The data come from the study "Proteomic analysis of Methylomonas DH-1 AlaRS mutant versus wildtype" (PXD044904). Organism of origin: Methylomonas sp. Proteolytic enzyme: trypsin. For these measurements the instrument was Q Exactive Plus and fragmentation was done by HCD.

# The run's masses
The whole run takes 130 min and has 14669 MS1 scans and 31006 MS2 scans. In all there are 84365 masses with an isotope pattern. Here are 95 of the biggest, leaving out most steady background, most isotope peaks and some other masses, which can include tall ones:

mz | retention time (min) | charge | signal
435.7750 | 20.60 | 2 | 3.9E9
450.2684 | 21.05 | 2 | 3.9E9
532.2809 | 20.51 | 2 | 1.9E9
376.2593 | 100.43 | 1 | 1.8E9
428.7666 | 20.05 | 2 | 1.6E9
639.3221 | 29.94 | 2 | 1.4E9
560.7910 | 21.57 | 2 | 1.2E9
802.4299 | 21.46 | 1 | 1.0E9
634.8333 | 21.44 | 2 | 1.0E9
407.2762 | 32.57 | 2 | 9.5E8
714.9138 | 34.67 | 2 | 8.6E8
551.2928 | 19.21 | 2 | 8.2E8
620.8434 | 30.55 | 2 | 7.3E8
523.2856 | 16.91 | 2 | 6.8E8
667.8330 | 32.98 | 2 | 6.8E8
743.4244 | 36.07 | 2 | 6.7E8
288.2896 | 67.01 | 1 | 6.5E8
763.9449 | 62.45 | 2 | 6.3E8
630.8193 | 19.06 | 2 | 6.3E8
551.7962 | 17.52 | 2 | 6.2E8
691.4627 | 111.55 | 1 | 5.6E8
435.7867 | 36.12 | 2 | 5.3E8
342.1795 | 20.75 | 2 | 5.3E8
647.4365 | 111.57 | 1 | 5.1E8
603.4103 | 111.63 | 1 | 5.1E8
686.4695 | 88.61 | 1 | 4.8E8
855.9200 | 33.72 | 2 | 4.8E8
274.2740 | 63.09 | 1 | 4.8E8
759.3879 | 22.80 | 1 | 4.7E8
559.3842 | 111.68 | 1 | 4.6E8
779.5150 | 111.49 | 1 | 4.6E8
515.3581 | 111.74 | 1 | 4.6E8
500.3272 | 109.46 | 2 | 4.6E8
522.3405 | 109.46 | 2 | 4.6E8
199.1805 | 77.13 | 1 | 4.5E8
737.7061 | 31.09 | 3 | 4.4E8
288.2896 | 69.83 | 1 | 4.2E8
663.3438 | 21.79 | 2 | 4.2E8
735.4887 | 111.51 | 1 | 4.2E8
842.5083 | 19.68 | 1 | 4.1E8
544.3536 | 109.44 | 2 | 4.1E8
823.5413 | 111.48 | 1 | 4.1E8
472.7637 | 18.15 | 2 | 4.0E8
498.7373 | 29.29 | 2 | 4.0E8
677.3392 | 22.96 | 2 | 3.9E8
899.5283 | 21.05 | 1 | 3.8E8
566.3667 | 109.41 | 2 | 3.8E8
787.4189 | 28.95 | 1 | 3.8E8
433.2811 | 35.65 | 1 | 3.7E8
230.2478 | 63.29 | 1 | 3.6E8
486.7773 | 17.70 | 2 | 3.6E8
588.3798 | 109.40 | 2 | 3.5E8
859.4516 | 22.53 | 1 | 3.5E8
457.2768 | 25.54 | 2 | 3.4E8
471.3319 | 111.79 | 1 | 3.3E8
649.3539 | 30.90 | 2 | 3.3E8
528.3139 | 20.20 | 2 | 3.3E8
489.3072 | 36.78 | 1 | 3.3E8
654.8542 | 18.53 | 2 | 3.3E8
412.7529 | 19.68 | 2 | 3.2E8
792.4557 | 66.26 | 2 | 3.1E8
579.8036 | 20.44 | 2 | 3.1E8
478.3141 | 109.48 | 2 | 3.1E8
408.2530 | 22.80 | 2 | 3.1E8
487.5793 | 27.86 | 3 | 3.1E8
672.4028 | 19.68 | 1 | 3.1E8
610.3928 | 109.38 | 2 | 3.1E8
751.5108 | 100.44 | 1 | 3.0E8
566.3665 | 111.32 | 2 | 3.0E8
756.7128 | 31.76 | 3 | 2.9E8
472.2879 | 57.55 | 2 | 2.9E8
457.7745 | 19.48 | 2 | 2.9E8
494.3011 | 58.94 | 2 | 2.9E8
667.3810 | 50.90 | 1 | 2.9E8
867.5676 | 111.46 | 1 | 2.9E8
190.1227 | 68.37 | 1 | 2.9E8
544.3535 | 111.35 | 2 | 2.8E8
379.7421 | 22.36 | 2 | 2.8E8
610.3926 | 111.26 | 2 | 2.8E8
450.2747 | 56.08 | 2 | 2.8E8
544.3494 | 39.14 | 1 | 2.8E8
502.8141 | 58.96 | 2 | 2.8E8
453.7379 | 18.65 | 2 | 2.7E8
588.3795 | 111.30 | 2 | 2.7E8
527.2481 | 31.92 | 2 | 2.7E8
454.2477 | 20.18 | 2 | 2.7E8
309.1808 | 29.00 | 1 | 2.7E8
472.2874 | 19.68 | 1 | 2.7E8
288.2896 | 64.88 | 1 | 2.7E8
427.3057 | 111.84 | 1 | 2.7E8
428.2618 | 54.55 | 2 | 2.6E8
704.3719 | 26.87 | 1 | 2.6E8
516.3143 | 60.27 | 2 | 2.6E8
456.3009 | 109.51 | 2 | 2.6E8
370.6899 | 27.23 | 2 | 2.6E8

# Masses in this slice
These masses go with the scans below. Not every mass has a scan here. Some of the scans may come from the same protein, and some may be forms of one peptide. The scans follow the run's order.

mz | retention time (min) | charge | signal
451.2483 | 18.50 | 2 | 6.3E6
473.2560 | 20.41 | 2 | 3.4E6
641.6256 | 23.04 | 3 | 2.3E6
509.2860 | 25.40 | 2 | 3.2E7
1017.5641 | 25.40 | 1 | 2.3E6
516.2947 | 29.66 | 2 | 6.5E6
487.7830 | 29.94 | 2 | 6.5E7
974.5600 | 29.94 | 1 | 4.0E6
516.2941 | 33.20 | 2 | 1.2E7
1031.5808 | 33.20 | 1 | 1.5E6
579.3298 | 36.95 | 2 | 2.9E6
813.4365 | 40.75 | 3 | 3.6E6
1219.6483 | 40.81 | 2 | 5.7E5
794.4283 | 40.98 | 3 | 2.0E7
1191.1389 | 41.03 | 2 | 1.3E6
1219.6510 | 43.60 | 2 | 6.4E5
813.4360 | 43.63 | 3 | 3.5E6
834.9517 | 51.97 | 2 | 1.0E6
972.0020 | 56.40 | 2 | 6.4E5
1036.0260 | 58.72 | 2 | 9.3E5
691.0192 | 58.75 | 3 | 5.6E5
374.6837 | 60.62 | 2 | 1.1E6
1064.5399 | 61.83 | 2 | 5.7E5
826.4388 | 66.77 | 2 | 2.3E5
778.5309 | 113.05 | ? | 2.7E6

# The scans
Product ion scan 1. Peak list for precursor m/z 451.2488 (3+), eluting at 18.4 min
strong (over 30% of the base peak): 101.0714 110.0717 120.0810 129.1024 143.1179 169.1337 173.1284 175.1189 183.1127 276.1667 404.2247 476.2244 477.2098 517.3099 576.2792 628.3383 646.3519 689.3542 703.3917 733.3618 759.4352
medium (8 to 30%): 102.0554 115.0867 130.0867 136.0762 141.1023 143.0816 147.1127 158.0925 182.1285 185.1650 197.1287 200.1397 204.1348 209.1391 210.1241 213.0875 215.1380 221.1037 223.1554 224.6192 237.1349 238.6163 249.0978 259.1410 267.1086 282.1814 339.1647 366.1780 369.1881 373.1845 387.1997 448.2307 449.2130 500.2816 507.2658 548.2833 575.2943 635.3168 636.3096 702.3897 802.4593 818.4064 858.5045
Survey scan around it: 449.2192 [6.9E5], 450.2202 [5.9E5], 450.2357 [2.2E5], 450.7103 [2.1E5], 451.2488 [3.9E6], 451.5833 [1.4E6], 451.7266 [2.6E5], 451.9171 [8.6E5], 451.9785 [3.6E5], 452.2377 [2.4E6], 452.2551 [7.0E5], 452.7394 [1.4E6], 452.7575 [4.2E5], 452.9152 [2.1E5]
What each peak is: y1 (175.1189), y2 (276.1667), y3 (404.2247), y4 (517.3099), y5 (646.3519), y6 (759.4352), y7 (858.5045), y1-NH3 (158.0925), y2-NH3 (259.1410), y3-NH3 (387.1997), y4-NH3 (500.2816), y5-H2O (628.3383), b2-H2O (210.1241), b3-H2O (339.1647), b4-H2O (476.2244), b4-NH3 (477.2098), b4-H2O(2+) (238.6163), b5-H2O (575.2943), b5-NH3 (576.2792), b7-NH3 (818.4064), a1 (101.0714), a2 (200.1397), HV-CO internal (209.1391), HV internal (237.1349), EH-H2O internal (249.0978), EH internal (267.1086), VEH internal (366.1780), imm E (102.0554), imm H (110.0717)
Proposed sequence: QVEHVIELQTR - 99%
Source protein: Fe-S cluster assembly transcriptional regulator IscR (A1356_10425, A0A177PBH7, Methylomonas koyamae)

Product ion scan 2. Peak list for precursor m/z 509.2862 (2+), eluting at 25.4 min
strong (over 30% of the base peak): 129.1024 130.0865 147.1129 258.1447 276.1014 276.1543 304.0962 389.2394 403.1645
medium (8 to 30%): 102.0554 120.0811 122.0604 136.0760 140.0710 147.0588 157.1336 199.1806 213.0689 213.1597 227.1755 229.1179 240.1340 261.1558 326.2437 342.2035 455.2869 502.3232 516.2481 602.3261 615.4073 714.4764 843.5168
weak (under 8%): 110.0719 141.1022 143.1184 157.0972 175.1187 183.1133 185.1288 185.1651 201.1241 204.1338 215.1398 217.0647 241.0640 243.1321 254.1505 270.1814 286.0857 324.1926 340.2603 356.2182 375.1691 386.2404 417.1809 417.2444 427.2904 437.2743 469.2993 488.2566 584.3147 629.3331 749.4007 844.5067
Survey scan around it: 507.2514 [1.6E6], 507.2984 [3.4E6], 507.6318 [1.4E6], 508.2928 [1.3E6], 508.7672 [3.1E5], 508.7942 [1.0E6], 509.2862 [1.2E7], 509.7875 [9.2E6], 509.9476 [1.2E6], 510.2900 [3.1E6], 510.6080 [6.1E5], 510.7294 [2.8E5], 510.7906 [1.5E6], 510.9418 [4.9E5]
What each peak is: y1 (147.1129), y2 (276.1543), y3 (389.2394), y4 (502.3232), y5 (615.4073), y6 (714.4764), y7 (843.5168), b2 (304.0962), b3 (403.1645), b4 (516.2481), b5 (629.3331), y1-H2O (129.1024), y1-NH3 (130.0865), y2-H2O (258.1447), b2-H2O (286.0857), a1 (147.0588), a2 (276.1014), a3 (375.1691), a4 (488.2566), VI-CO internal (185.1651), IL-CO internal (199.1806), EV-CO internal (201.1241), VI internal (213.1597), LE-CO internal (215.1398), IL internal (227.1755), EV internal (229.1179), LE internal (243.1321), EVI-H2O internal (324.1926), VIL internal (326.2437), ILL internal (340.2603), EVI internal (342.2035), LLE internal (356.2182), EVIL internal (455.2869), ILLE internal (469.2993), imm E (102.0554)
Proposed sequence: (carb)-MEVILLEK - 85%
Source protein: Large ribosomal subunit protein bL9 (rplI, A0A291IL68, Methylomonas koyamae)

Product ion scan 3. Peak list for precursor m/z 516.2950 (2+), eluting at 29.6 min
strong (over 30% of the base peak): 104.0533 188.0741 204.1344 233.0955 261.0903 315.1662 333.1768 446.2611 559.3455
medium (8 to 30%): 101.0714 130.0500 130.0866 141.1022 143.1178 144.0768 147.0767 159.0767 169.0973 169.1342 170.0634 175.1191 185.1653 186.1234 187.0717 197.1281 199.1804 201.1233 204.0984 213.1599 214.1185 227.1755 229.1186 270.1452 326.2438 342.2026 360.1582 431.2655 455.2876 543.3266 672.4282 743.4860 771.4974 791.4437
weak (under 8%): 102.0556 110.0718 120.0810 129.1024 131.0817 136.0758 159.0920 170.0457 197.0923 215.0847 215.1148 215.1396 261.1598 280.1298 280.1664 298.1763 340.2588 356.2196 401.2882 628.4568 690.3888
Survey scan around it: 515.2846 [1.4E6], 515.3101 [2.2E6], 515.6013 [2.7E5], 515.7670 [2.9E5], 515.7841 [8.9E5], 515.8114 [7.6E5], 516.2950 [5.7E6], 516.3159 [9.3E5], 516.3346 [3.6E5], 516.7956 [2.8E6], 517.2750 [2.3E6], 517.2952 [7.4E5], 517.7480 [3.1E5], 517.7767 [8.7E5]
What each peak is: y2 (333.1768), y3 (446.2611), y4 (559.3455), y5 (672.4282), y6 (771.4974), b2 (261.0903), b3 (360.1582), y1-H2O (129.1024), y1-NH3 (130.0866), y2-H2O (315.1662), a2 (233.0955), VI-CO internal (185.1653), IL-CO internal (199.1804), EV-CO internal (201.1233), VI internal (213.1599), IL internal (227.1755), EV internal (229.1186), VIL internal (326.2438), ILL internal (340.2588), EVI internal (342.2026), EVIL internal (455.2876), imm E (102.0556), imm M (104.0533)
Proposed sequence: MEVILLE(cam)K - 50% or MEVILLEK(cam) - 25%
Source protein: Large ribosomal subunit protein bL9 (rplI, A0A291IL68, Methylomonas koyamae), if the peptide is right

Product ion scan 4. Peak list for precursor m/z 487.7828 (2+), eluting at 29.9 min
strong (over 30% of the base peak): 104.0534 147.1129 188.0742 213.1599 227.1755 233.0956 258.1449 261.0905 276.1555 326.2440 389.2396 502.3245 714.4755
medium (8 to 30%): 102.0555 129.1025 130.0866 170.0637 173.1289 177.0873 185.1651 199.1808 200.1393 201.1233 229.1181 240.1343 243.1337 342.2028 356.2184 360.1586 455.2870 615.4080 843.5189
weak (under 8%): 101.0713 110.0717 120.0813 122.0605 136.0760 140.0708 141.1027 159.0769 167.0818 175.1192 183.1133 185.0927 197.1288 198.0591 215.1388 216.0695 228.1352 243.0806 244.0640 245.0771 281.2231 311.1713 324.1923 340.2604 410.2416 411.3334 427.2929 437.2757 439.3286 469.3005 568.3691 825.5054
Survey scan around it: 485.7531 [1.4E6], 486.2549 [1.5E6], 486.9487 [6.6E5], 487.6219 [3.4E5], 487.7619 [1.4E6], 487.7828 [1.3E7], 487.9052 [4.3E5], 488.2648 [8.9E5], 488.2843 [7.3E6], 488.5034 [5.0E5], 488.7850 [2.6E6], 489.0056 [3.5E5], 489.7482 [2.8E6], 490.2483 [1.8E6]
Against scan 2, the neutral mass is about 43.01 Da lighter. Recurring here: that scan's y1, y2, y3, y4, y5, y6 and y7. Moved by the same mass: that scan's b2 to 261.0905, b3 to 360.1586.
What each peak is: y1 (147.1129), y2 (276.1555), y3 (389.2396), y4 (502.3245), y5 (615.4080), y6 (714.4755), y7 (843.5189), b2 (261.0905), b3 (360.1586), y1-H2O (129.1025), y1-NH3 (130.0866), y2-H2O (258.1449), y7-H2O (825.5054), b2-H2O (243.0806), a2 (233.0956), VI-CO internal (185.1651), IL-CO internal (199.1808), EV-CO internal (201.1233), VI internal (213.1599), LE-CO internal (215.1388), IL internal (227.1755), EV internal (229.1181), LE internal (243.1337), EVI-H2O internal (324.1923), VIL internal (326.2440), ILL internal (340.2604), EVI internal (342.2028), LLE internal (356.2184), VILL internal (439.3286), EVIL internal (455.2870), ILLE internal (469.3005), imm E (102.0555), imm M (104.0534)
Proposed sequence: MEVILLEK - 99%
Source protein: Large ribosomal subunit protein bL9 (rplI, A0A291IL68, Methylomonas koyamae)

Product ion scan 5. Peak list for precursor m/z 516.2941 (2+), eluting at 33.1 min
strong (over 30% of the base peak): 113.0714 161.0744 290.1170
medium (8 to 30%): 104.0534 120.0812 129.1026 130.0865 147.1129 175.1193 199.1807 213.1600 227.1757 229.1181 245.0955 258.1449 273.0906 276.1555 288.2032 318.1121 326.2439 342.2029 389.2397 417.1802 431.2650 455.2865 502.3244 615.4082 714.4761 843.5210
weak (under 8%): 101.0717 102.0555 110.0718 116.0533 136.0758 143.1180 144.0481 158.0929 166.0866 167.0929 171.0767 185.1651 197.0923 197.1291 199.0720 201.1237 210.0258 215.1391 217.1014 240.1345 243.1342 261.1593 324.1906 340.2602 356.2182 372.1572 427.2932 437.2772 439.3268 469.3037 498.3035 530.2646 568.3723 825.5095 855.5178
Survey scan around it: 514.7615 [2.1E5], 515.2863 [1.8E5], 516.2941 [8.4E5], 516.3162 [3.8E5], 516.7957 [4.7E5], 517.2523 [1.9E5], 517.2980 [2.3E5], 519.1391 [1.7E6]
Against scan 4, the neutral mass is about 57.02 Da heavier. Shared peaks include scan 4's y1, y2, y3, y4, y5, y6 and y7. Shifted by that mass: scan 4's b2 to 318.1121, b3 to 417.1802.
What each peak is: y1 (147.1129), y2 (276.1555), y3 (389.2397), y4 (502.3244), y5 (615.4082), y6 (714.4761), y7 (843.5210), b2 (318.1121), b3 (417.1802), b4 (530.2646), y1-H2O (129.1026), y1-NH3 (130.0865), y2-H2O (258.1449), y7-H2O (825.5095), a1 (161.0744), a2 (290.1170), VI-CO internal (185.1651), IL-CO internal (199.1807), EV-CO internal (201.1237), VI internal (213.1600), LE-CO internal (215.1391), IL internal (227.1757), EV internal (229.1181), LE internal (243.1342), EVI-H2O internal (324.1906), VIL internal (326.2439), ILL internal (340.2602), EVI internal (342.2029), LLE internal (356.2182), VILL internal (439.3268), EVIL internal (455.2865), ILLE internal (469.3037), imm E (102.0555), imm M (104.0534)
Proposed sequence: (cam)-MEVILLEK - 85%
Source protein: Large ribosomal subunit protein bL9 (rplI, A0A291IL68, Methylomonas koyamae)

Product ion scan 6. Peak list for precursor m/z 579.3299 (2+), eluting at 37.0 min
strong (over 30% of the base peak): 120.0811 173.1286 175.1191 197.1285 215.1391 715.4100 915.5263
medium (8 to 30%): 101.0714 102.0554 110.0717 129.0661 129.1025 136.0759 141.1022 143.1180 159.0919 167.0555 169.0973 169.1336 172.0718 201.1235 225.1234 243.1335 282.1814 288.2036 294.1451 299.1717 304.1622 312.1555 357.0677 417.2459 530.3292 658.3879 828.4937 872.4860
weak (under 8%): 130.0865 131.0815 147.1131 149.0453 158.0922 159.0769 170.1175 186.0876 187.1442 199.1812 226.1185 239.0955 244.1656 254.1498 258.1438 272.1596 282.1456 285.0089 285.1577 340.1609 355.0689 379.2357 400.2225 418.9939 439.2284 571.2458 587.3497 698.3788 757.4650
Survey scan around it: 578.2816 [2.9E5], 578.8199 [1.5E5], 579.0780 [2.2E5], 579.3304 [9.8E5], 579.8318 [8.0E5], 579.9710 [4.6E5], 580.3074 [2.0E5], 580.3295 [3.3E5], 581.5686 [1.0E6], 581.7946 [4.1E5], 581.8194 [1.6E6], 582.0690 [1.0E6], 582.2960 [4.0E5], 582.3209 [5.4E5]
What each peak is: y1 (175.1191), y2 (304.1622), y3 (417.2459), y4 (530.3292), y5 (658.3879), y6 (715.4100), y7 (828.4937), y8 (915.5263), b2 (243.1335), y1-NH3 (158.0922), y3-NH3 (400.2225), y6-NH3 (698.3788), b2-H2O (225.1234), b3-H2O (312.1555), a1 (102.0554), a2 (215.1391), IS-CO internal (173.1286), GQ internal (186.0876), IS internal (201.1235), SLG internal (258.1438), LGQ internal (299.1717), imm Q (101.0714)
Proposed sequence: EISLGQLLER - 99%
Source protein: Fe-S cluster assembly transcriptional regulator IscR (A1356_10425, A0A177PBH7, Methylomonas koyamae)

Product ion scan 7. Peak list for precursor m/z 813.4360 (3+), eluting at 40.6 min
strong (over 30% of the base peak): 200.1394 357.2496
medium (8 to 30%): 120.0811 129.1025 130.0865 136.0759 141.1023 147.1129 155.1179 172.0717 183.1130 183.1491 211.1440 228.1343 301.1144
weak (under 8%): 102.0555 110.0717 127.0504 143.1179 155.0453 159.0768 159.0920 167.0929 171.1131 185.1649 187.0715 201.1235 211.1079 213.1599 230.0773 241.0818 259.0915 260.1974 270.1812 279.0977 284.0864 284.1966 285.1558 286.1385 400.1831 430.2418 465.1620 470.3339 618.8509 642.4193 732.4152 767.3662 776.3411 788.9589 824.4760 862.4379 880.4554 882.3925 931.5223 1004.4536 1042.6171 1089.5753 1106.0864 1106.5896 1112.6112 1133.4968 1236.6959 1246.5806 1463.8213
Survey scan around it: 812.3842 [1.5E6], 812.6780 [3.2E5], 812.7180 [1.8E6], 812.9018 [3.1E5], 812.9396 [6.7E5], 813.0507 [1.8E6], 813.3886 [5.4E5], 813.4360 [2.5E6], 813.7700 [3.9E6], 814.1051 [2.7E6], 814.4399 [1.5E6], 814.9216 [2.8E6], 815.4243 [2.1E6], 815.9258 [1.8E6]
What each peak is: y1 (147.1129), y2 (260.1974), y3 (357.2496), y4 (470.3339), y6 (642.4193), y10 (1042.6171), y11 (1236.6959), y11(2+) (618.8509), y13 (1463.8213), y13(2+) (732.4152), y14(2+) (788.9589), y15(2+) (824.4760), y17(2+) (931.5223), y20(2+) (1106.0864), b2 (228.1343), b3 (285.1558), y1-H2O (129.1025), y1-NH3 (130.0865), b2-NH3 (211.1079), a2 (200.1394), IG-CO internal (143.1179), GE-CO internal (159.0768), IG internal (171.1131), LP-CO internal (183.1491), GE internal (187.0715), LP internal (211.1440), VVA internal (270.1812), YD internal (279.0977), VAI internal (284.1966), DVA internal (286.1385), GEYD internal (465.1620), imm E (102.0555), imm H (110.0717), imm Y (136.0759), y20(2+) isotope (1106.5896)
Proposed sequence: NIGEYDVAINLH(cam)SDVVATLPIK - 90%
Source protein: Large ribosomal subunit protein bL9 (rplI, A0A291IL68, Methylomonas koyamae)

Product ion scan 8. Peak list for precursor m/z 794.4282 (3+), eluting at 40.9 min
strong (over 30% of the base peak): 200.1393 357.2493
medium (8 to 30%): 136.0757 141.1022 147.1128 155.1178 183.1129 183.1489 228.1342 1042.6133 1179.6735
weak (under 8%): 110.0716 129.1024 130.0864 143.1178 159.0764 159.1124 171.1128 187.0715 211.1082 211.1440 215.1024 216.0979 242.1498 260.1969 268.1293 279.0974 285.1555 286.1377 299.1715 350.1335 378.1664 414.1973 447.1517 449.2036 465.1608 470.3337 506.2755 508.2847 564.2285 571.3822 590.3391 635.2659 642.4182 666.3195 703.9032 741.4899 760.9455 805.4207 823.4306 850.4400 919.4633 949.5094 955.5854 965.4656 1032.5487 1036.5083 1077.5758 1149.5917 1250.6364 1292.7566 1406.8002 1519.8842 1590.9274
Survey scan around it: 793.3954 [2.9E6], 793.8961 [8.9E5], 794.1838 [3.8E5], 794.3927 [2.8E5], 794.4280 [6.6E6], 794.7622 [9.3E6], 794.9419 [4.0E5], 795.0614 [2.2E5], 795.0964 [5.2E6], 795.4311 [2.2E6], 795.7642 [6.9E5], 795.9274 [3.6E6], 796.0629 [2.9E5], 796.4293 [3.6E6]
Compared with scan 7, this peptide measures about 57.02 Da lighter. Shared peaks include scan 7's b2, b3, y1, y2, y3, y4, y6 and y10. Shifted by that mass, divided by the ion's charge: scan 7's y11 to 1179.6735, y11(2+) to 590.3391, y13 to 1406.8002, y13(2+) to 703.9032, y20(2+) to 1077.5758.
What each peak is: y1 (147.1128), y2 (260.1969), y3 (357.2493), y4 (470.3337), y5 (571.3822), y6 (642.4182), y7 (741.4899), y9 (955.5854), y10 (1042.6133), y11 (1179.6735), y11(2+) (590.3391), y12 (1292.7566), y13 (1406.8002), y13(2+) (703.9032), y14 (1519.8842), y15 (1590.9274), y20(2+) (1077.5758), b2 (228.1342), b3 (285.1555), b4 (414.1973), y1-H2O (129.1024), y1-NH3 (130.0864), b2-NH3 (211.1082), b3-NH3 (268.1293), a2 (200.1393), IG-CO internal (143.1178), GE-CO internal (159.0764), IG internal (171.1128), LP-CO internal (183.1489), GE internal (187.0715), LP internal (211.1440), DV internal (215.1024), YD internal (279.0974), DVA internal (286.1377), AIN internal (299.1715), GEY internal (350.1335), YDV internal (378.1664), YDVA internal (449.2036), GEYD internal (465.1608), imm H (110.0716), imm Y (136.0757)
Proposed sequence: NIGEYDVAINLHSDVVATLPIK - 99%
Source protein: Large ribosomal subunit protein bL9 (rplI, A0A291IL68, Methylomonas koyamae)

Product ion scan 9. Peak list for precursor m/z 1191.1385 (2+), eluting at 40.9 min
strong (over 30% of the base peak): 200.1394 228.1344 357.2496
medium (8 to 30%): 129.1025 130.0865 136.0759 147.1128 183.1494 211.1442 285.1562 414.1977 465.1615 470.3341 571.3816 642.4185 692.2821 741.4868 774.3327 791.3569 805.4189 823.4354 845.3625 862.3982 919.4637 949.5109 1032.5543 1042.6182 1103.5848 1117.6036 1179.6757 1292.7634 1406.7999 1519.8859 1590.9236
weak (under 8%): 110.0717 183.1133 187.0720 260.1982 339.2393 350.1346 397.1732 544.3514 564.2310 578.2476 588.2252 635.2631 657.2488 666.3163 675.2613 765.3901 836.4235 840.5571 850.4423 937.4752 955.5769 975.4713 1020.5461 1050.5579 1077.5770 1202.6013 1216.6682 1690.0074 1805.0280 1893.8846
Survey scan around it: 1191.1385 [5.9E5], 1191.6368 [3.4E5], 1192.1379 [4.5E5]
Same neutral mass as scan 8, at another charge and at about the same time. Recurring here: that scan's y9, y10, y11, y12, y13, y14, y15 and y20(2+).
What each peak is: y1 (147.1128), y2 (260.1982), y3 (357.2496), y4 (470.3341), y5 (571.3816), y6 (642.4185), y7 (741.4868), y8 (840.5571), y9 (955.5769), y10 (1042.6182), y11 (1179.6757), y12 (1292.7634), y13 (1406.7999), y14 (1519.8859), y15 (1590.9236), y17 (1805.0280), y20(2+) (1077.5770), b2 (228.1344), b3 (285.1562), b4 (414.1977), b6 (692.2821), b7 (791.3569), b8 (862.3982), b9 (975.4713), b11 (1202.6013), y1-H2O (129.1025), y1-NH3 (130.0865), y3-H2O (339.2393), b4-NH3 (397.1732), b6-NH3 (675.2613), b7-NH3 (774.3327), b8-NH3 (845.3625), a2 (200.1394), LP-CO internal (183.1494), GE internal (187.0720), LP internal (211.1442), GEY internal (350.1346), GEYD internal (465.1615), imm H (110.0717), imm Y (136.0759)
Proposed sequence: NIGEYDVAINLHSDVVATLPIK - 99%
Source protein: Large ribosomal subunit protein bL9 (rplI, A0A291IL68, Methylomonas koyamae)

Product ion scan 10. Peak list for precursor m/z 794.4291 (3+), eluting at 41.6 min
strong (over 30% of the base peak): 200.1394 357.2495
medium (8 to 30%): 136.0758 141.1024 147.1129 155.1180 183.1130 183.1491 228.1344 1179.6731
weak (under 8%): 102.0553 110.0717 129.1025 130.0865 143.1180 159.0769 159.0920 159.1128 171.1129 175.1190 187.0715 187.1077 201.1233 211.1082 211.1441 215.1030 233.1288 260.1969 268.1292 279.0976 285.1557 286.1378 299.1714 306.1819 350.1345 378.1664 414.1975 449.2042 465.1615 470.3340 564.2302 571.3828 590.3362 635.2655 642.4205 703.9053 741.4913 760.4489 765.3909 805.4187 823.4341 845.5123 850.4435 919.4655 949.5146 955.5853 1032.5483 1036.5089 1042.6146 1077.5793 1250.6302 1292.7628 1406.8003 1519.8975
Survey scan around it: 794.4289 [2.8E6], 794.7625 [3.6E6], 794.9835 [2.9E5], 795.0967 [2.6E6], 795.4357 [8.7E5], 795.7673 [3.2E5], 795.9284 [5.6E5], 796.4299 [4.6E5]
Same precursor as scan 8. Recurring here: that scan's y10, y11, y11(2+), y12, y13, y13(2+), y14 and y20(2+).
What each peak is: y1 (147.1129), y2 (260.1969), y3 (357.2495), y4 (470.3340), y5 (571.3828), y6 (642.4205), y7 (741.4913), y9 (955.5853), y10 (1042.6146), y11 (1179.6731), y11(2+) (590.3362), y12 (1292.7628), y13 (1406.8003), y13(2+) (703.9053), y14 (1519.8975), y14(2+) (760.4489), y20(2+) (1077.5793), b2 (228.1344), b3 (285.1557), b4 (414.1975), y1-H2O (129.1025), y1-NH3 (130.0865), b2-NH3 (211.1082), b3-NH3 (268.1292), a2 (200.1394), IG-CO internal (143.1180), GE-CO internal (159.0769), IG internal (171.1129), LP-CO internal (183.1491), GE internal (187.0715), DV-CO internal (187.1077), LP internal (211.1441), DV internal (215.1030), YD internal (279.0976), DVA internal (286.1378), AIN internal (299.1714), GEY internal (350.1345), YDV internal (378.1664), YDVA internal (449.2042), GEYD internal (465.1615), imm E (102.0553), imm H (110.0717), imm Y (136.0758)
Proposed sequence: NIGEYDVAINLHSDVVATLPIK - 99%
Source protein: Large ribosomal subunit protein bL9 (rplI, A0A291IL68, Methylomonas koyamae)

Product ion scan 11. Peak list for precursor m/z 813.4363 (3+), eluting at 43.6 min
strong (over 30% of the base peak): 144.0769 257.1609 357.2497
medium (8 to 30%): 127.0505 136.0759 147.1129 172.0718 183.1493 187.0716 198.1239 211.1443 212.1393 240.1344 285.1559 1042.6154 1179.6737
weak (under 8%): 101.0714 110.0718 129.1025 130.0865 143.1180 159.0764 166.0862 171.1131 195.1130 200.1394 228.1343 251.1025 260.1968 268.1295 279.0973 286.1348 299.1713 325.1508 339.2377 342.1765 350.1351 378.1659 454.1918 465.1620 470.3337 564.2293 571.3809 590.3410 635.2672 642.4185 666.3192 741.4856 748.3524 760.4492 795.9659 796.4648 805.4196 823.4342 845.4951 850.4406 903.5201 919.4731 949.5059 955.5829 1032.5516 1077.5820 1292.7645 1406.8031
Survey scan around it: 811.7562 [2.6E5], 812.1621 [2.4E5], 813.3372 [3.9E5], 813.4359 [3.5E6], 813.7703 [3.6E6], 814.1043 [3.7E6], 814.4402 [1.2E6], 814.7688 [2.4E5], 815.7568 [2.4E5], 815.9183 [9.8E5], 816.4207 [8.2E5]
The same precursor as scan 7, but 3 min later. A modification may sit on another residue here, which would move the fragments between the two sites. The peaks in common include scan 7's y1, y2, y3, y4, y6 and y10.
What each peak is: y1 (147.1129), y2 (260.1968), y3 (357.2497), y4 (470.3337), y5 (571.3809), y6 (642.4185), y7 (741.4856), y9 (955.5829), y10 (1042.6154), y11 (1179.6737), y11(2+) (590.3410), y12 (1292.7645), y13 (1406.8031), y14(2+) (760.4492), y15(2+) (795.9659), y16(2+) (845.4951), y20(2+) (1077.5820), b1 (172.0718), b2 (285.1559), b3 (342.1765), y1-H2O (129.1025), y1-NH3 (130.0865), y3-H2O (339.2377), b2-NH3 (268.1295), b3-NH3 (325.1508), b4-NH3 (454.1918), a1 (144.0769), a2 (257.1609), IG-CO internal (143.1180), GE-CO internal (159.0764), IG internal (171.1131), LP-CO internal (183.1493), GE internal (187.0716), IN-CO internal (200.1394), LP internal (211.1443), IN internal (228.1343), YD-CO internal (251.1025), YD internal (279.0973), AIN internal (299.1713), GEY internal (350.1351), YDV internal (378.1659), GEYD internal (465.1620), imm H (110.0718), imm Y (136.0759), y15(2+) isotope (796.4648)
Proposed sequence: (cam)-NIGEYDVAINLHSDVVATLPIK - 80%
Source protein: Large ribosomal subunit protein bL9 (rplI, A0A291IL68, Methylomonas koyamae), if the peptide is right

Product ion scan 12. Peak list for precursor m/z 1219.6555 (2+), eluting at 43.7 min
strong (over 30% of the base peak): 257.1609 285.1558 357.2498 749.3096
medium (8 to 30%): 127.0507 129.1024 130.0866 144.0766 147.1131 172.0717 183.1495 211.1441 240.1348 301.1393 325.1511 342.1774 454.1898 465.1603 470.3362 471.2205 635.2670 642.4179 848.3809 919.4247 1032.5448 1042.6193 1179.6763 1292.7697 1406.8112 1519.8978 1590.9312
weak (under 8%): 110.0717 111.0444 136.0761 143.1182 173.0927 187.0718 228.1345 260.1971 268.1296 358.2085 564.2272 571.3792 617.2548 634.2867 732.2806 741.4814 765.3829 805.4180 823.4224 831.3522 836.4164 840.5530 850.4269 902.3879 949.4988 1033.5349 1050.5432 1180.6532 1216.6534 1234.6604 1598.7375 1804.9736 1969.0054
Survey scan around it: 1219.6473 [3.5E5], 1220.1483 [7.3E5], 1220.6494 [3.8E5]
The same neutral mass as scan 7, at another charge, but 3 min later. A modification may sit on another residue here, which would move the fragments between the two sites. The peaks in common include that scan's y1, y2, y3, y4, y6 and y10.
What each peak is: y1 (147.1131), y2 (260.1971), y3 (357.2498), y4 (470.3362), y5 (571.3792), y6 (642.4179), y7 (741.4814), y8 (840.5530), y10 (1042.6193), y11 (1179.6763), y12 (1292.7697), y13 (1406.8112), y14 (1519.8978), y15 (1590.9312), b1 (172.0717), b2 (285.1558), b3 (342.1774), b4 (471.2205), b5 (634.2867), b6 (749.3096), b7 (848.3809), b8 (919.4247), b14 (1598.7375), b18 (1969.0054), y1-H2O (129.1024), y1-NH3 (130.0866), b2-NH3 (268.1296), b3-NH3 (325.1511), b4-NH3 (454.1898), b5-NH3 (617.2548), b6-NH3 (732.2806), b7-NH3 (831.3522), b8-NH3 (902.3879), a1 (144.0766), a2 (257.1609), AT internal (173.0927), LP-CO internal (183.1495), GE internal (187.0718), LP internal (211.1441), IN internal (228.1345), GEYD internal (465.1603), imm H (110.0717), imm Y (136.0761)
Proposed sequence: (cam)-NIGEYDVAINLHSDVVATLPIK - 75%
Source protein: Large ribosomal subunit protein bL9 (rplI, A0A291IL68, Methylomonas koyamae), if the peptide is right

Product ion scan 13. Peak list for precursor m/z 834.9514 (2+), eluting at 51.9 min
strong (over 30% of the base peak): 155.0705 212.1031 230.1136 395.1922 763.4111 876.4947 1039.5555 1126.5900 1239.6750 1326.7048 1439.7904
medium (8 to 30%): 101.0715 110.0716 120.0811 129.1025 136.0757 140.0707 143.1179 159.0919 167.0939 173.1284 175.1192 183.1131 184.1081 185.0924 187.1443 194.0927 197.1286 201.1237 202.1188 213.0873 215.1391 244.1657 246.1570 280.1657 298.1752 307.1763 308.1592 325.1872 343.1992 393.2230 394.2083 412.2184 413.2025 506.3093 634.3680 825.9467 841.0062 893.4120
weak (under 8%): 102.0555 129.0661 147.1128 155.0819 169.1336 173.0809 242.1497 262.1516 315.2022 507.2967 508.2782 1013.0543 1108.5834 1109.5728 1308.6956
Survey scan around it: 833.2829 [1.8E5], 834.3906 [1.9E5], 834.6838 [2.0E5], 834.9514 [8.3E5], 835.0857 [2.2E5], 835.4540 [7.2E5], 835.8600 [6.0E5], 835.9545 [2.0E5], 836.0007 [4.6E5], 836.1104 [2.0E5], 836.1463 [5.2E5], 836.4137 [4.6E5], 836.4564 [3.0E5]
What each peak is: y1 (175.1192), y2 (246.1570), y3 (393.2230), y4 (506.3093), y5 (634.3680), y6 (763.4111), y7 (876.4947), y8 (1039.5555), y9 (1126.5900), y10 (1239.6750), y11 (1326.7048), y12 (1439.7904), b2 (230.1136), b3 (343.1992), y9-H2O (1108.5834), y9-NH3 (1109.5728), y11-H2O (1308.6956), b2-H2O (212.1031), b2-NH3 (213.0873), b3-H2O (325.1872), b4-H2O (412.2184), b4-NH3 (413.2025), a1 (101.0715), a2 (202.1188), a3 (315.2022), p-H2O(2+) (825.9467), IS-CO internal (173.1284), IS-H2O internal (183.1131), TI-CO internal (187.1443), TI-H2O internal (197.1286), IS internal (201.1237), TI internal (215.1391), QL internal (242.1497), imm E (102.0555), imm F (120.0811), imm Y (136.0757)
Proposed sequence: QTISLSYLEQLFAR - 99%
Source protein: Fe-S cluster assembly transcriptional regulator IscR (A1356_10425, A0A177PBH7, Methylomonas koyamae)

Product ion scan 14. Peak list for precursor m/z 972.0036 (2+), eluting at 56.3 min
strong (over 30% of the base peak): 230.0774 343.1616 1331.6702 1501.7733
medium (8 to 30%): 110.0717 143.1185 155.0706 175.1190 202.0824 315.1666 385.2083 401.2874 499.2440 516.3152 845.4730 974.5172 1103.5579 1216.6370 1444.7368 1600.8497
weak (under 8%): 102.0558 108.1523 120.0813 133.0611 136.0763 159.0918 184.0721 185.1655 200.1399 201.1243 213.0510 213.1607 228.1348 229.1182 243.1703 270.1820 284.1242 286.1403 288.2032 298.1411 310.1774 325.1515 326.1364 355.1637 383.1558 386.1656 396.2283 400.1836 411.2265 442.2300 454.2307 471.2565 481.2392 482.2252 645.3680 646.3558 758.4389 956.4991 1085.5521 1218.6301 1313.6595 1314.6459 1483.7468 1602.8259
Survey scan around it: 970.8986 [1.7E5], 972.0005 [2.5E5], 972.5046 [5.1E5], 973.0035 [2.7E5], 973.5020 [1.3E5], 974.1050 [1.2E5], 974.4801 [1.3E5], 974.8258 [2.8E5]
What each peak is: y1 (175.1190), y2 (288.2032), y3 (401.2874), y4 (516.3152), y6 (758.4389), y7 (845.4730), y8 (974.5172), y9 (1103.5579), y10 (1216.6370), y11 (1331.6702), y13 (1501.7733), y14 (1600.8497), b2 (230.0774), b3 (343.1616), b4 (442.2300), y8-H2O (956.4991), y9-H2O (1085.5521), y11-H2O (1313.6595), y11-NH3 (1314.6459), b2-NH3 (213.0510), b3-H2O (325.1515), b3-NH3 (326.1364), b5-H2O (481.2392), b5-NH3 (482.2252), a2 (202.0824), a3 (315.1666), IV-CO internal (185.1655), SI internal (201.1243), IV internal (213.1607), DI internal (229.1182), IVG internal (270.1820), GID internal (286.1403), DIVG internal (385.2083), imm E (102.0558)
Proposed sequence: NDIVGIDLEESIEDIIR - 99%
Source protein: Magnesium/cobalt efflux protein (A1356_20790, A0A291IJS7, Methylomonas koyamae)

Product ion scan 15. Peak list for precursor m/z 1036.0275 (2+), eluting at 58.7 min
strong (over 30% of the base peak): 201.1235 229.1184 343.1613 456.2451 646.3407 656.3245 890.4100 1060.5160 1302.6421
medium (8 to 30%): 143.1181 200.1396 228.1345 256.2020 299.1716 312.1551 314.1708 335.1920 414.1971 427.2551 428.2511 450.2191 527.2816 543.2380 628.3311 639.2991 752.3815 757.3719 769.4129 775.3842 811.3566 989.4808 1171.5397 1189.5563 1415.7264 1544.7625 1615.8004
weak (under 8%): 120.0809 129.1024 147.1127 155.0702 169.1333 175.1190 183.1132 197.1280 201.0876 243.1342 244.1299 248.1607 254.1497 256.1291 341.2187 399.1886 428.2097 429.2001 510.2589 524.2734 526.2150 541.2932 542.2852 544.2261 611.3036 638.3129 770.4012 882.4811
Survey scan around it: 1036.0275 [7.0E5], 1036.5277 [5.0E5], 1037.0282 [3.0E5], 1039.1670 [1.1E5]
What each peak is: y1 (147.1127), y2 (248.1607), y3 (335.1920), y4 (450.2191), y6 (646.3407), y7 (775.3842), y8 (890.4100), y9 (989.4808), y10 (1060.5160), y11 (1189.5563), y12 (1302.6421), y13 (1415.7264), y14 (1544.7625), y15 (1615.8004), b2 (229.1184), b3 (343.1613), b4 (456.2451), b5 (527.2816), b6 (656.3245), b7 (769.4129), y1-H2O (129.1024), y6-H2O (628.3311), y7-H2O (757.3719), y11-H2O (1171.5397), b5-NH3 (510.2589), b6-H2O (638.3129), b6-NH3 (639.2991), b7-NH3 (752.3815), a2 (201.1235), a4 (428.2511), PV-CO internal (169.1333), PV internal (197.1280), IN-CO internal (200.1396), AE internal (201.0876), IN internal (228.1345), EI internal (243.1342), NIA internal (299.1716), PVD internal (312.1551), IAE internal (314.1708), INI internal (341.2187), PVDS internal (399.1886), IAEI internal (427.2551)
Proposed sequence: DINIAEIIEAVDEPVDSTK - 99%
Source protein: Fe-S cluster assembly transcriptional regulator IscR (A1356_10425, A0A177PBH7, Methylomonas koyamae)

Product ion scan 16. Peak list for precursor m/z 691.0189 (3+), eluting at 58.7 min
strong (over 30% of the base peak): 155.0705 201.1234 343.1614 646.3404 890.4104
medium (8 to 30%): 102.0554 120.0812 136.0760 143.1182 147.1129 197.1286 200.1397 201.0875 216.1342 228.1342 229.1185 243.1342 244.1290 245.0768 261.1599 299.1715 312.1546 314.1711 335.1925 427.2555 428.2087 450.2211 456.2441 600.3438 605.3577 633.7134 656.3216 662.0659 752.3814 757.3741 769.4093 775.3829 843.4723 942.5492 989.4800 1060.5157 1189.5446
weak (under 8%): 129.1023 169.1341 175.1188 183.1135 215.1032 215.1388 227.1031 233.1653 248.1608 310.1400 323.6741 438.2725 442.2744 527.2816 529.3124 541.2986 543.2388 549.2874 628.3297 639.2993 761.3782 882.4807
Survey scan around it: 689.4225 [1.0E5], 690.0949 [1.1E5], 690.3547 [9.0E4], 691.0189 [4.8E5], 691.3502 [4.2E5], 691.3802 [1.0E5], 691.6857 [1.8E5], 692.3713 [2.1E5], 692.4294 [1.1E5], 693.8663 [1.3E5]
Same neutral mass as scan 15, in a different charge state and at about the same time. Recurring here: scan 15's y2, y3, y4, y6, y7, y8, y9 and y10.
What each peak is: y1 (147.1129), y2 (248.1608), y3 (335.1925), y4 (450.2211), y5 (549.2874), y6 (646.3404), y6(2+) (323.6741), y7 (775.3829), y8 (890.4104), y9 (989.4800), y10 (1060.5157), b2 (229.1185), b3 (343.1614), b4 (456.2441), b5 (527.2816), b6 (656.3216), b7 (769.4093), y1-H2O (129.1023), y6-H2O (628.3297), y7-H2O (757.3741), b6-NH3 (639.2993), b7-NH3 (752.3814), a2 (201.1234), PV-CO internal (169.1341), PV internal (197.1286), IN-CO internal (200.1397), AE internal (201.0875), VD internal (215.1032), EI-CO internal (215.1388), EP internal (227.1031), IN internal (228.1342), EI internal (243.1342), DE internal (245.0768), NIA internal (299.1715), PVD internal (312.1546), IAE internal (314.1711), IAEI internal (427.2555), imm E (102.0554)
Proposed sequence: DINIAEIIEAVDEPVDSTK - 99%
Source protein: Fe-S cluster assembly transcriptional regulator IscR (A1356_10425, A0A177PBH7, Methylomonas koyamae)

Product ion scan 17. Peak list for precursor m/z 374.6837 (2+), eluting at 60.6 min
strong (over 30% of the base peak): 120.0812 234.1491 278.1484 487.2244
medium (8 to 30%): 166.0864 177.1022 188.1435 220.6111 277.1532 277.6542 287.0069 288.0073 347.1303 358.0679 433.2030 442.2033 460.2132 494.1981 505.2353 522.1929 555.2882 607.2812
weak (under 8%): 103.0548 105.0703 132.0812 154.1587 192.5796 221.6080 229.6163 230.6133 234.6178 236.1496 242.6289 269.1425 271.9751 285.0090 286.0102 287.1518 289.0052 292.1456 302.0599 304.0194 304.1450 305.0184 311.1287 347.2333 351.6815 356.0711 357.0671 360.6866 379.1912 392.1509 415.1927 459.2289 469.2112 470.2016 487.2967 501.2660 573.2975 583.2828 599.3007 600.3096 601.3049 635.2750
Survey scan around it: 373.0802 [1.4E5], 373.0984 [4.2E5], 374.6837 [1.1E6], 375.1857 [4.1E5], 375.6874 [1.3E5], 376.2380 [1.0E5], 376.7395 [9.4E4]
What each peak is: none
Proposed sequence: not identified

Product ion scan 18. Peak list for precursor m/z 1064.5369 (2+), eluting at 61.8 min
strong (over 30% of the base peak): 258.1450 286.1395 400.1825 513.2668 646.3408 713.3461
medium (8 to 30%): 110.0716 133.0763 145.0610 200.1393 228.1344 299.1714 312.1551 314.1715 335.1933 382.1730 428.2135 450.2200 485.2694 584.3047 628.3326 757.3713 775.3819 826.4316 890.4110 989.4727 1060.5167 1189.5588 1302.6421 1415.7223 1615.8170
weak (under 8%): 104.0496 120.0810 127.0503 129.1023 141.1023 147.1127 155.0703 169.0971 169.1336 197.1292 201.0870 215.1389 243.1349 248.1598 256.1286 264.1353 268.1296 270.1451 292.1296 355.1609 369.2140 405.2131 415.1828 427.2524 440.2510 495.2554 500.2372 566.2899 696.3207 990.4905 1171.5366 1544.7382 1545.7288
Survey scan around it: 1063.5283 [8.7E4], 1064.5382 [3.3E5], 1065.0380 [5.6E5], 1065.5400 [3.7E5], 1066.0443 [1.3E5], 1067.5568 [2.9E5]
Compared with scan 15, the neutral mass is about 57.02 Da heavier. Shared peaks include scan 15's y7, y8, y9, y10, y11, y12, y13 and y15. Shifted by that mass: scan 15's b2 to 286.1395, b3 to 400.1825, b4 to 513.2668, b5 to 584.3047, b6 to 713.3461.
What each peak is: y1 (147.1127), y2 (248.1598), y3 (335.1933), y4 (450.2200), y6 (646.3408), y7 (775.3819), y8 (890.4110), y9 (989.4727), y10 (1060.5167), y11 (1189.5588), y12 (1302.6421), y13 (1415.7223), y15 (1615.8170), b2 (286.1395), b3 (400.1825), b4 (513.2668), b5 (584.3047), b6 (713.3461), b7 (826.4316), y1-H2O (129.1023), y6-H2O (628.3326), y7-H2O (757.3713), b2-H2O (268.1296), b3-H2O (382.1730), b4-H2O (495.2554), b5-H2O (566.2899), b6-NH3 (696.3207), a1 (145.0610), a2 (258.1450), a4 (485.2694), PV-CO internal (169.1336), PV internal (197.1292), IN-CO internal (200.1393), AE internal (201.0870), EI-CO internal (215.1389), IN internal (228.1344), EI internal (243.1349), NIA internal (299.1714), PVD internal (312.1551), IAE internal (314.1715), EAVD internal (415.1828), IAEI internal (427.2524), NIAE internal (428.2135), PVDST internal (500.2372)
Proposed sequence: (cam)-DINIAEIIEAVDEPVDSTK - 65% or D(cam)INIAEIIEAVDEPVDSTK - 5%
Source protein: Fe-S cluster assembly transcriptional regulator IscR (A1356_10425, A0A177PBH7, Methylomonas koyamae), if the peptide is right

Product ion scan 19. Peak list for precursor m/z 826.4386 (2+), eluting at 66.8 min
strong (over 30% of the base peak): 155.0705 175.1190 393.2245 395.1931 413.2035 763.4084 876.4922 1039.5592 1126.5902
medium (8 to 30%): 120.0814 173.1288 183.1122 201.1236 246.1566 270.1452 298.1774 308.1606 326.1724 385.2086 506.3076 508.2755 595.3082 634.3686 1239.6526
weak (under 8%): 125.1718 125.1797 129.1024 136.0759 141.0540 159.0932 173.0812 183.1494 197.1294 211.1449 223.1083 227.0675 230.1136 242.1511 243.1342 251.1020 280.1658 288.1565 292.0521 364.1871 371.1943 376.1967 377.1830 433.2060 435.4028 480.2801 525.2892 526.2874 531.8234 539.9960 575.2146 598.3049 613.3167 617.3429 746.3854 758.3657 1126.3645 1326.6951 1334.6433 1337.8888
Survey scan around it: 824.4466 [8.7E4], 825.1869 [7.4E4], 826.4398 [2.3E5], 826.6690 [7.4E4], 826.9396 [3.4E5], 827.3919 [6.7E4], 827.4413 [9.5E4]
Relative to scan 13, this peptide measures about 17.03 Da lighter. The peaks in common include that scan's y3, y4, y5, y6, y7, y8, y9 and y11. Shifted by that mass: scan 13's b3 to 326.1724.
What each peak is: y1 (175.1190), y2 (246.1566), y3 (393.2245), y4 (506.3076), y5 (634.3686), y6 (763.4084), y7 (876.4922), y8 (1039.5592), y9 (1126.5902), y11 (1326.6951), b3 (326.1724), b4 (413.2035), b5 (526.2874), b6 (613.3167), y3-NH3 (376.1967), y5-NH3 (617.3429), y6-NH3 (746.3854), b3-H2O (308.1606), b4-H2O (395.1931), b5-H2O (508.2755), b6-H2O (595.3082), b7-H2O (758.3657), a3 (298.1774), a4 (385.2086), IS-CO internal (173.1288), IS-H2O internal (183.1122), IS internal (201.1236), SY-CO internal (223.1083), QL internal (242.1511), LE internal (243.1342), SY internal (251.1020), SLS-H2O internal (270.1452), SLS internal (288.1565), LSY internal (364.1871), LEQ internal (371.1943), imm F (120.0814), imm Y (136.0759)
Proposed sequence: (pyro)-QTISLSYLEQLFAR - 99%
Source protein: Fe-S cluster assembly transcriptional regulator IscR (A1356_10425, A0A177PBH7, Methylomonas koyamae)

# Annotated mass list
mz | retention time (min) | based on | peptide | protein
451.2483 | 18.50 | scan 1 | QVEHVIELQTR | Fe-S cluster assembly transcriptional regulator IscR (A0A177PBH7)
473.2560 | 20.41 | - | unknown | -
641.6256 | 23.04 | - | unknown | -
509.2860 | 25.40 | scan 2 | (carb)-MEVILLEK | rplI
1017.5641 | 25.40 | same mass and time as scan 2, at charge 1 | (carb)-MEVILLEK | rplI
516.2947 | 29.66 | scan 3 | MEVILLE(cam)K (uncertain) | rplI, if the peptide is right
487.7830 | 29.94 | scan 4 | MEVILLEK | rplI
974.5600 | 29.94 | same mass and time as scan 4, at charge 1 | MEVILLEK | rplI
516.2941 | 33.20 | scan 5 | (cam)-MEVILLEK | rplI
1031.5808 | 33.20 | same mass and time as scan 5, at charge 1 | (cam)-MEVILLEK | rplI
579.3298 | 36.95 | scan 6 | EISLGQLLER | Fe-S cluster assembly transcriptional regulator IscR (A0A177PBH7)
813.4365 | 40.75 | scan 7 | NIGEYDVAINLH(cam)SDVVATLPIK | rplI
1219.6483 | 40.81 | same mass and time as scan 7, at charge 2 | NIGEYDVAINLH(cam)SDVVATLPIK | rplI
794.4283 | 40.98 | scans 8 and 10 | NIGEYDVAINLHSDVVATLPIK | rplI
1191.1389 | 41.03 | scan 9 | NIGEYDVAINLHSDVVATLPIK | rplI
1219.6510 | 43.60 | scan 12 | (cam)-NIGEYDVAINLHSDVVATLPIK (uncertain) | rplI, if the peptide is right
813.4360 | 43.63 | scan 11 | (cam)-NIGEYDVAINLHSDVVATLPIK (uncertain) | rplI, if the peptide is right
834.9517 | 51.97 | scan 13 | QTISLSYLEQLFAR | Fe-S cluster assembly transcriptional regulator IscR (A0A177PBH7)
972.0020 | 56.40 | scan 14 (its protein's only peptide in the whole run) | NDIVGIDLEESIEDIIR | Magnesium/cobalt efflux protein (A0A291IJS7) (rests on one peptide)
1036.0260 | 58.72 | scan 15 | DINIAEIIEAVDEPVDSTK | Fe-S cluster assembly transcriptional regulator IscR (A0A177PBH7)
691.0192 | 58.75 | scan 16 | DINIAEIIEAVDEPVDSTK | Fe-S cluster assembly transcriptional regulator IscR (A0A177PBH7)
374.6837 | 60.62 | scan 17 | unknown | -
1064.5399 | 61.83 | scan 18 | (cam)-DINIAEIIEAVDEPVDSTK (uncertain) | Fe-S cluster assembly transcriptional regulator IscR (A0A177PBH7), if the peptide is right
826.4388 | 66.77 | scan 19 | (pyro)-QTISLSYLEQLFAR | Fe-S cluster assembly transcriptional regulator IscR (A0A177PBH7)
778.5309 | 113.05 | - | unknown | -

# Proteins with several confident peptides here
- Scans 1, 6, 13, 15, 16 and 19: 4 peptides of Fe-S cluster assembly transcriptional regulator IscR (A1356_10425, A0A177PBH7, Methylomonas koyamae). These scans cover residues 35-48, 73-91, 123-132 and 145-155 of its 161 residues. Scan 18 may belong here too.
- Scans 2, 4, 5, 7, 8, 9 and 10: 2 peptides of Large ribosomal subunit protein bL9 (rplI, A0A291IL68, Methylomonas koyamae). These scans cover residues 1-8 and 123-144 of its 148 residues. Scans 3, 11 and 12 may belong here too.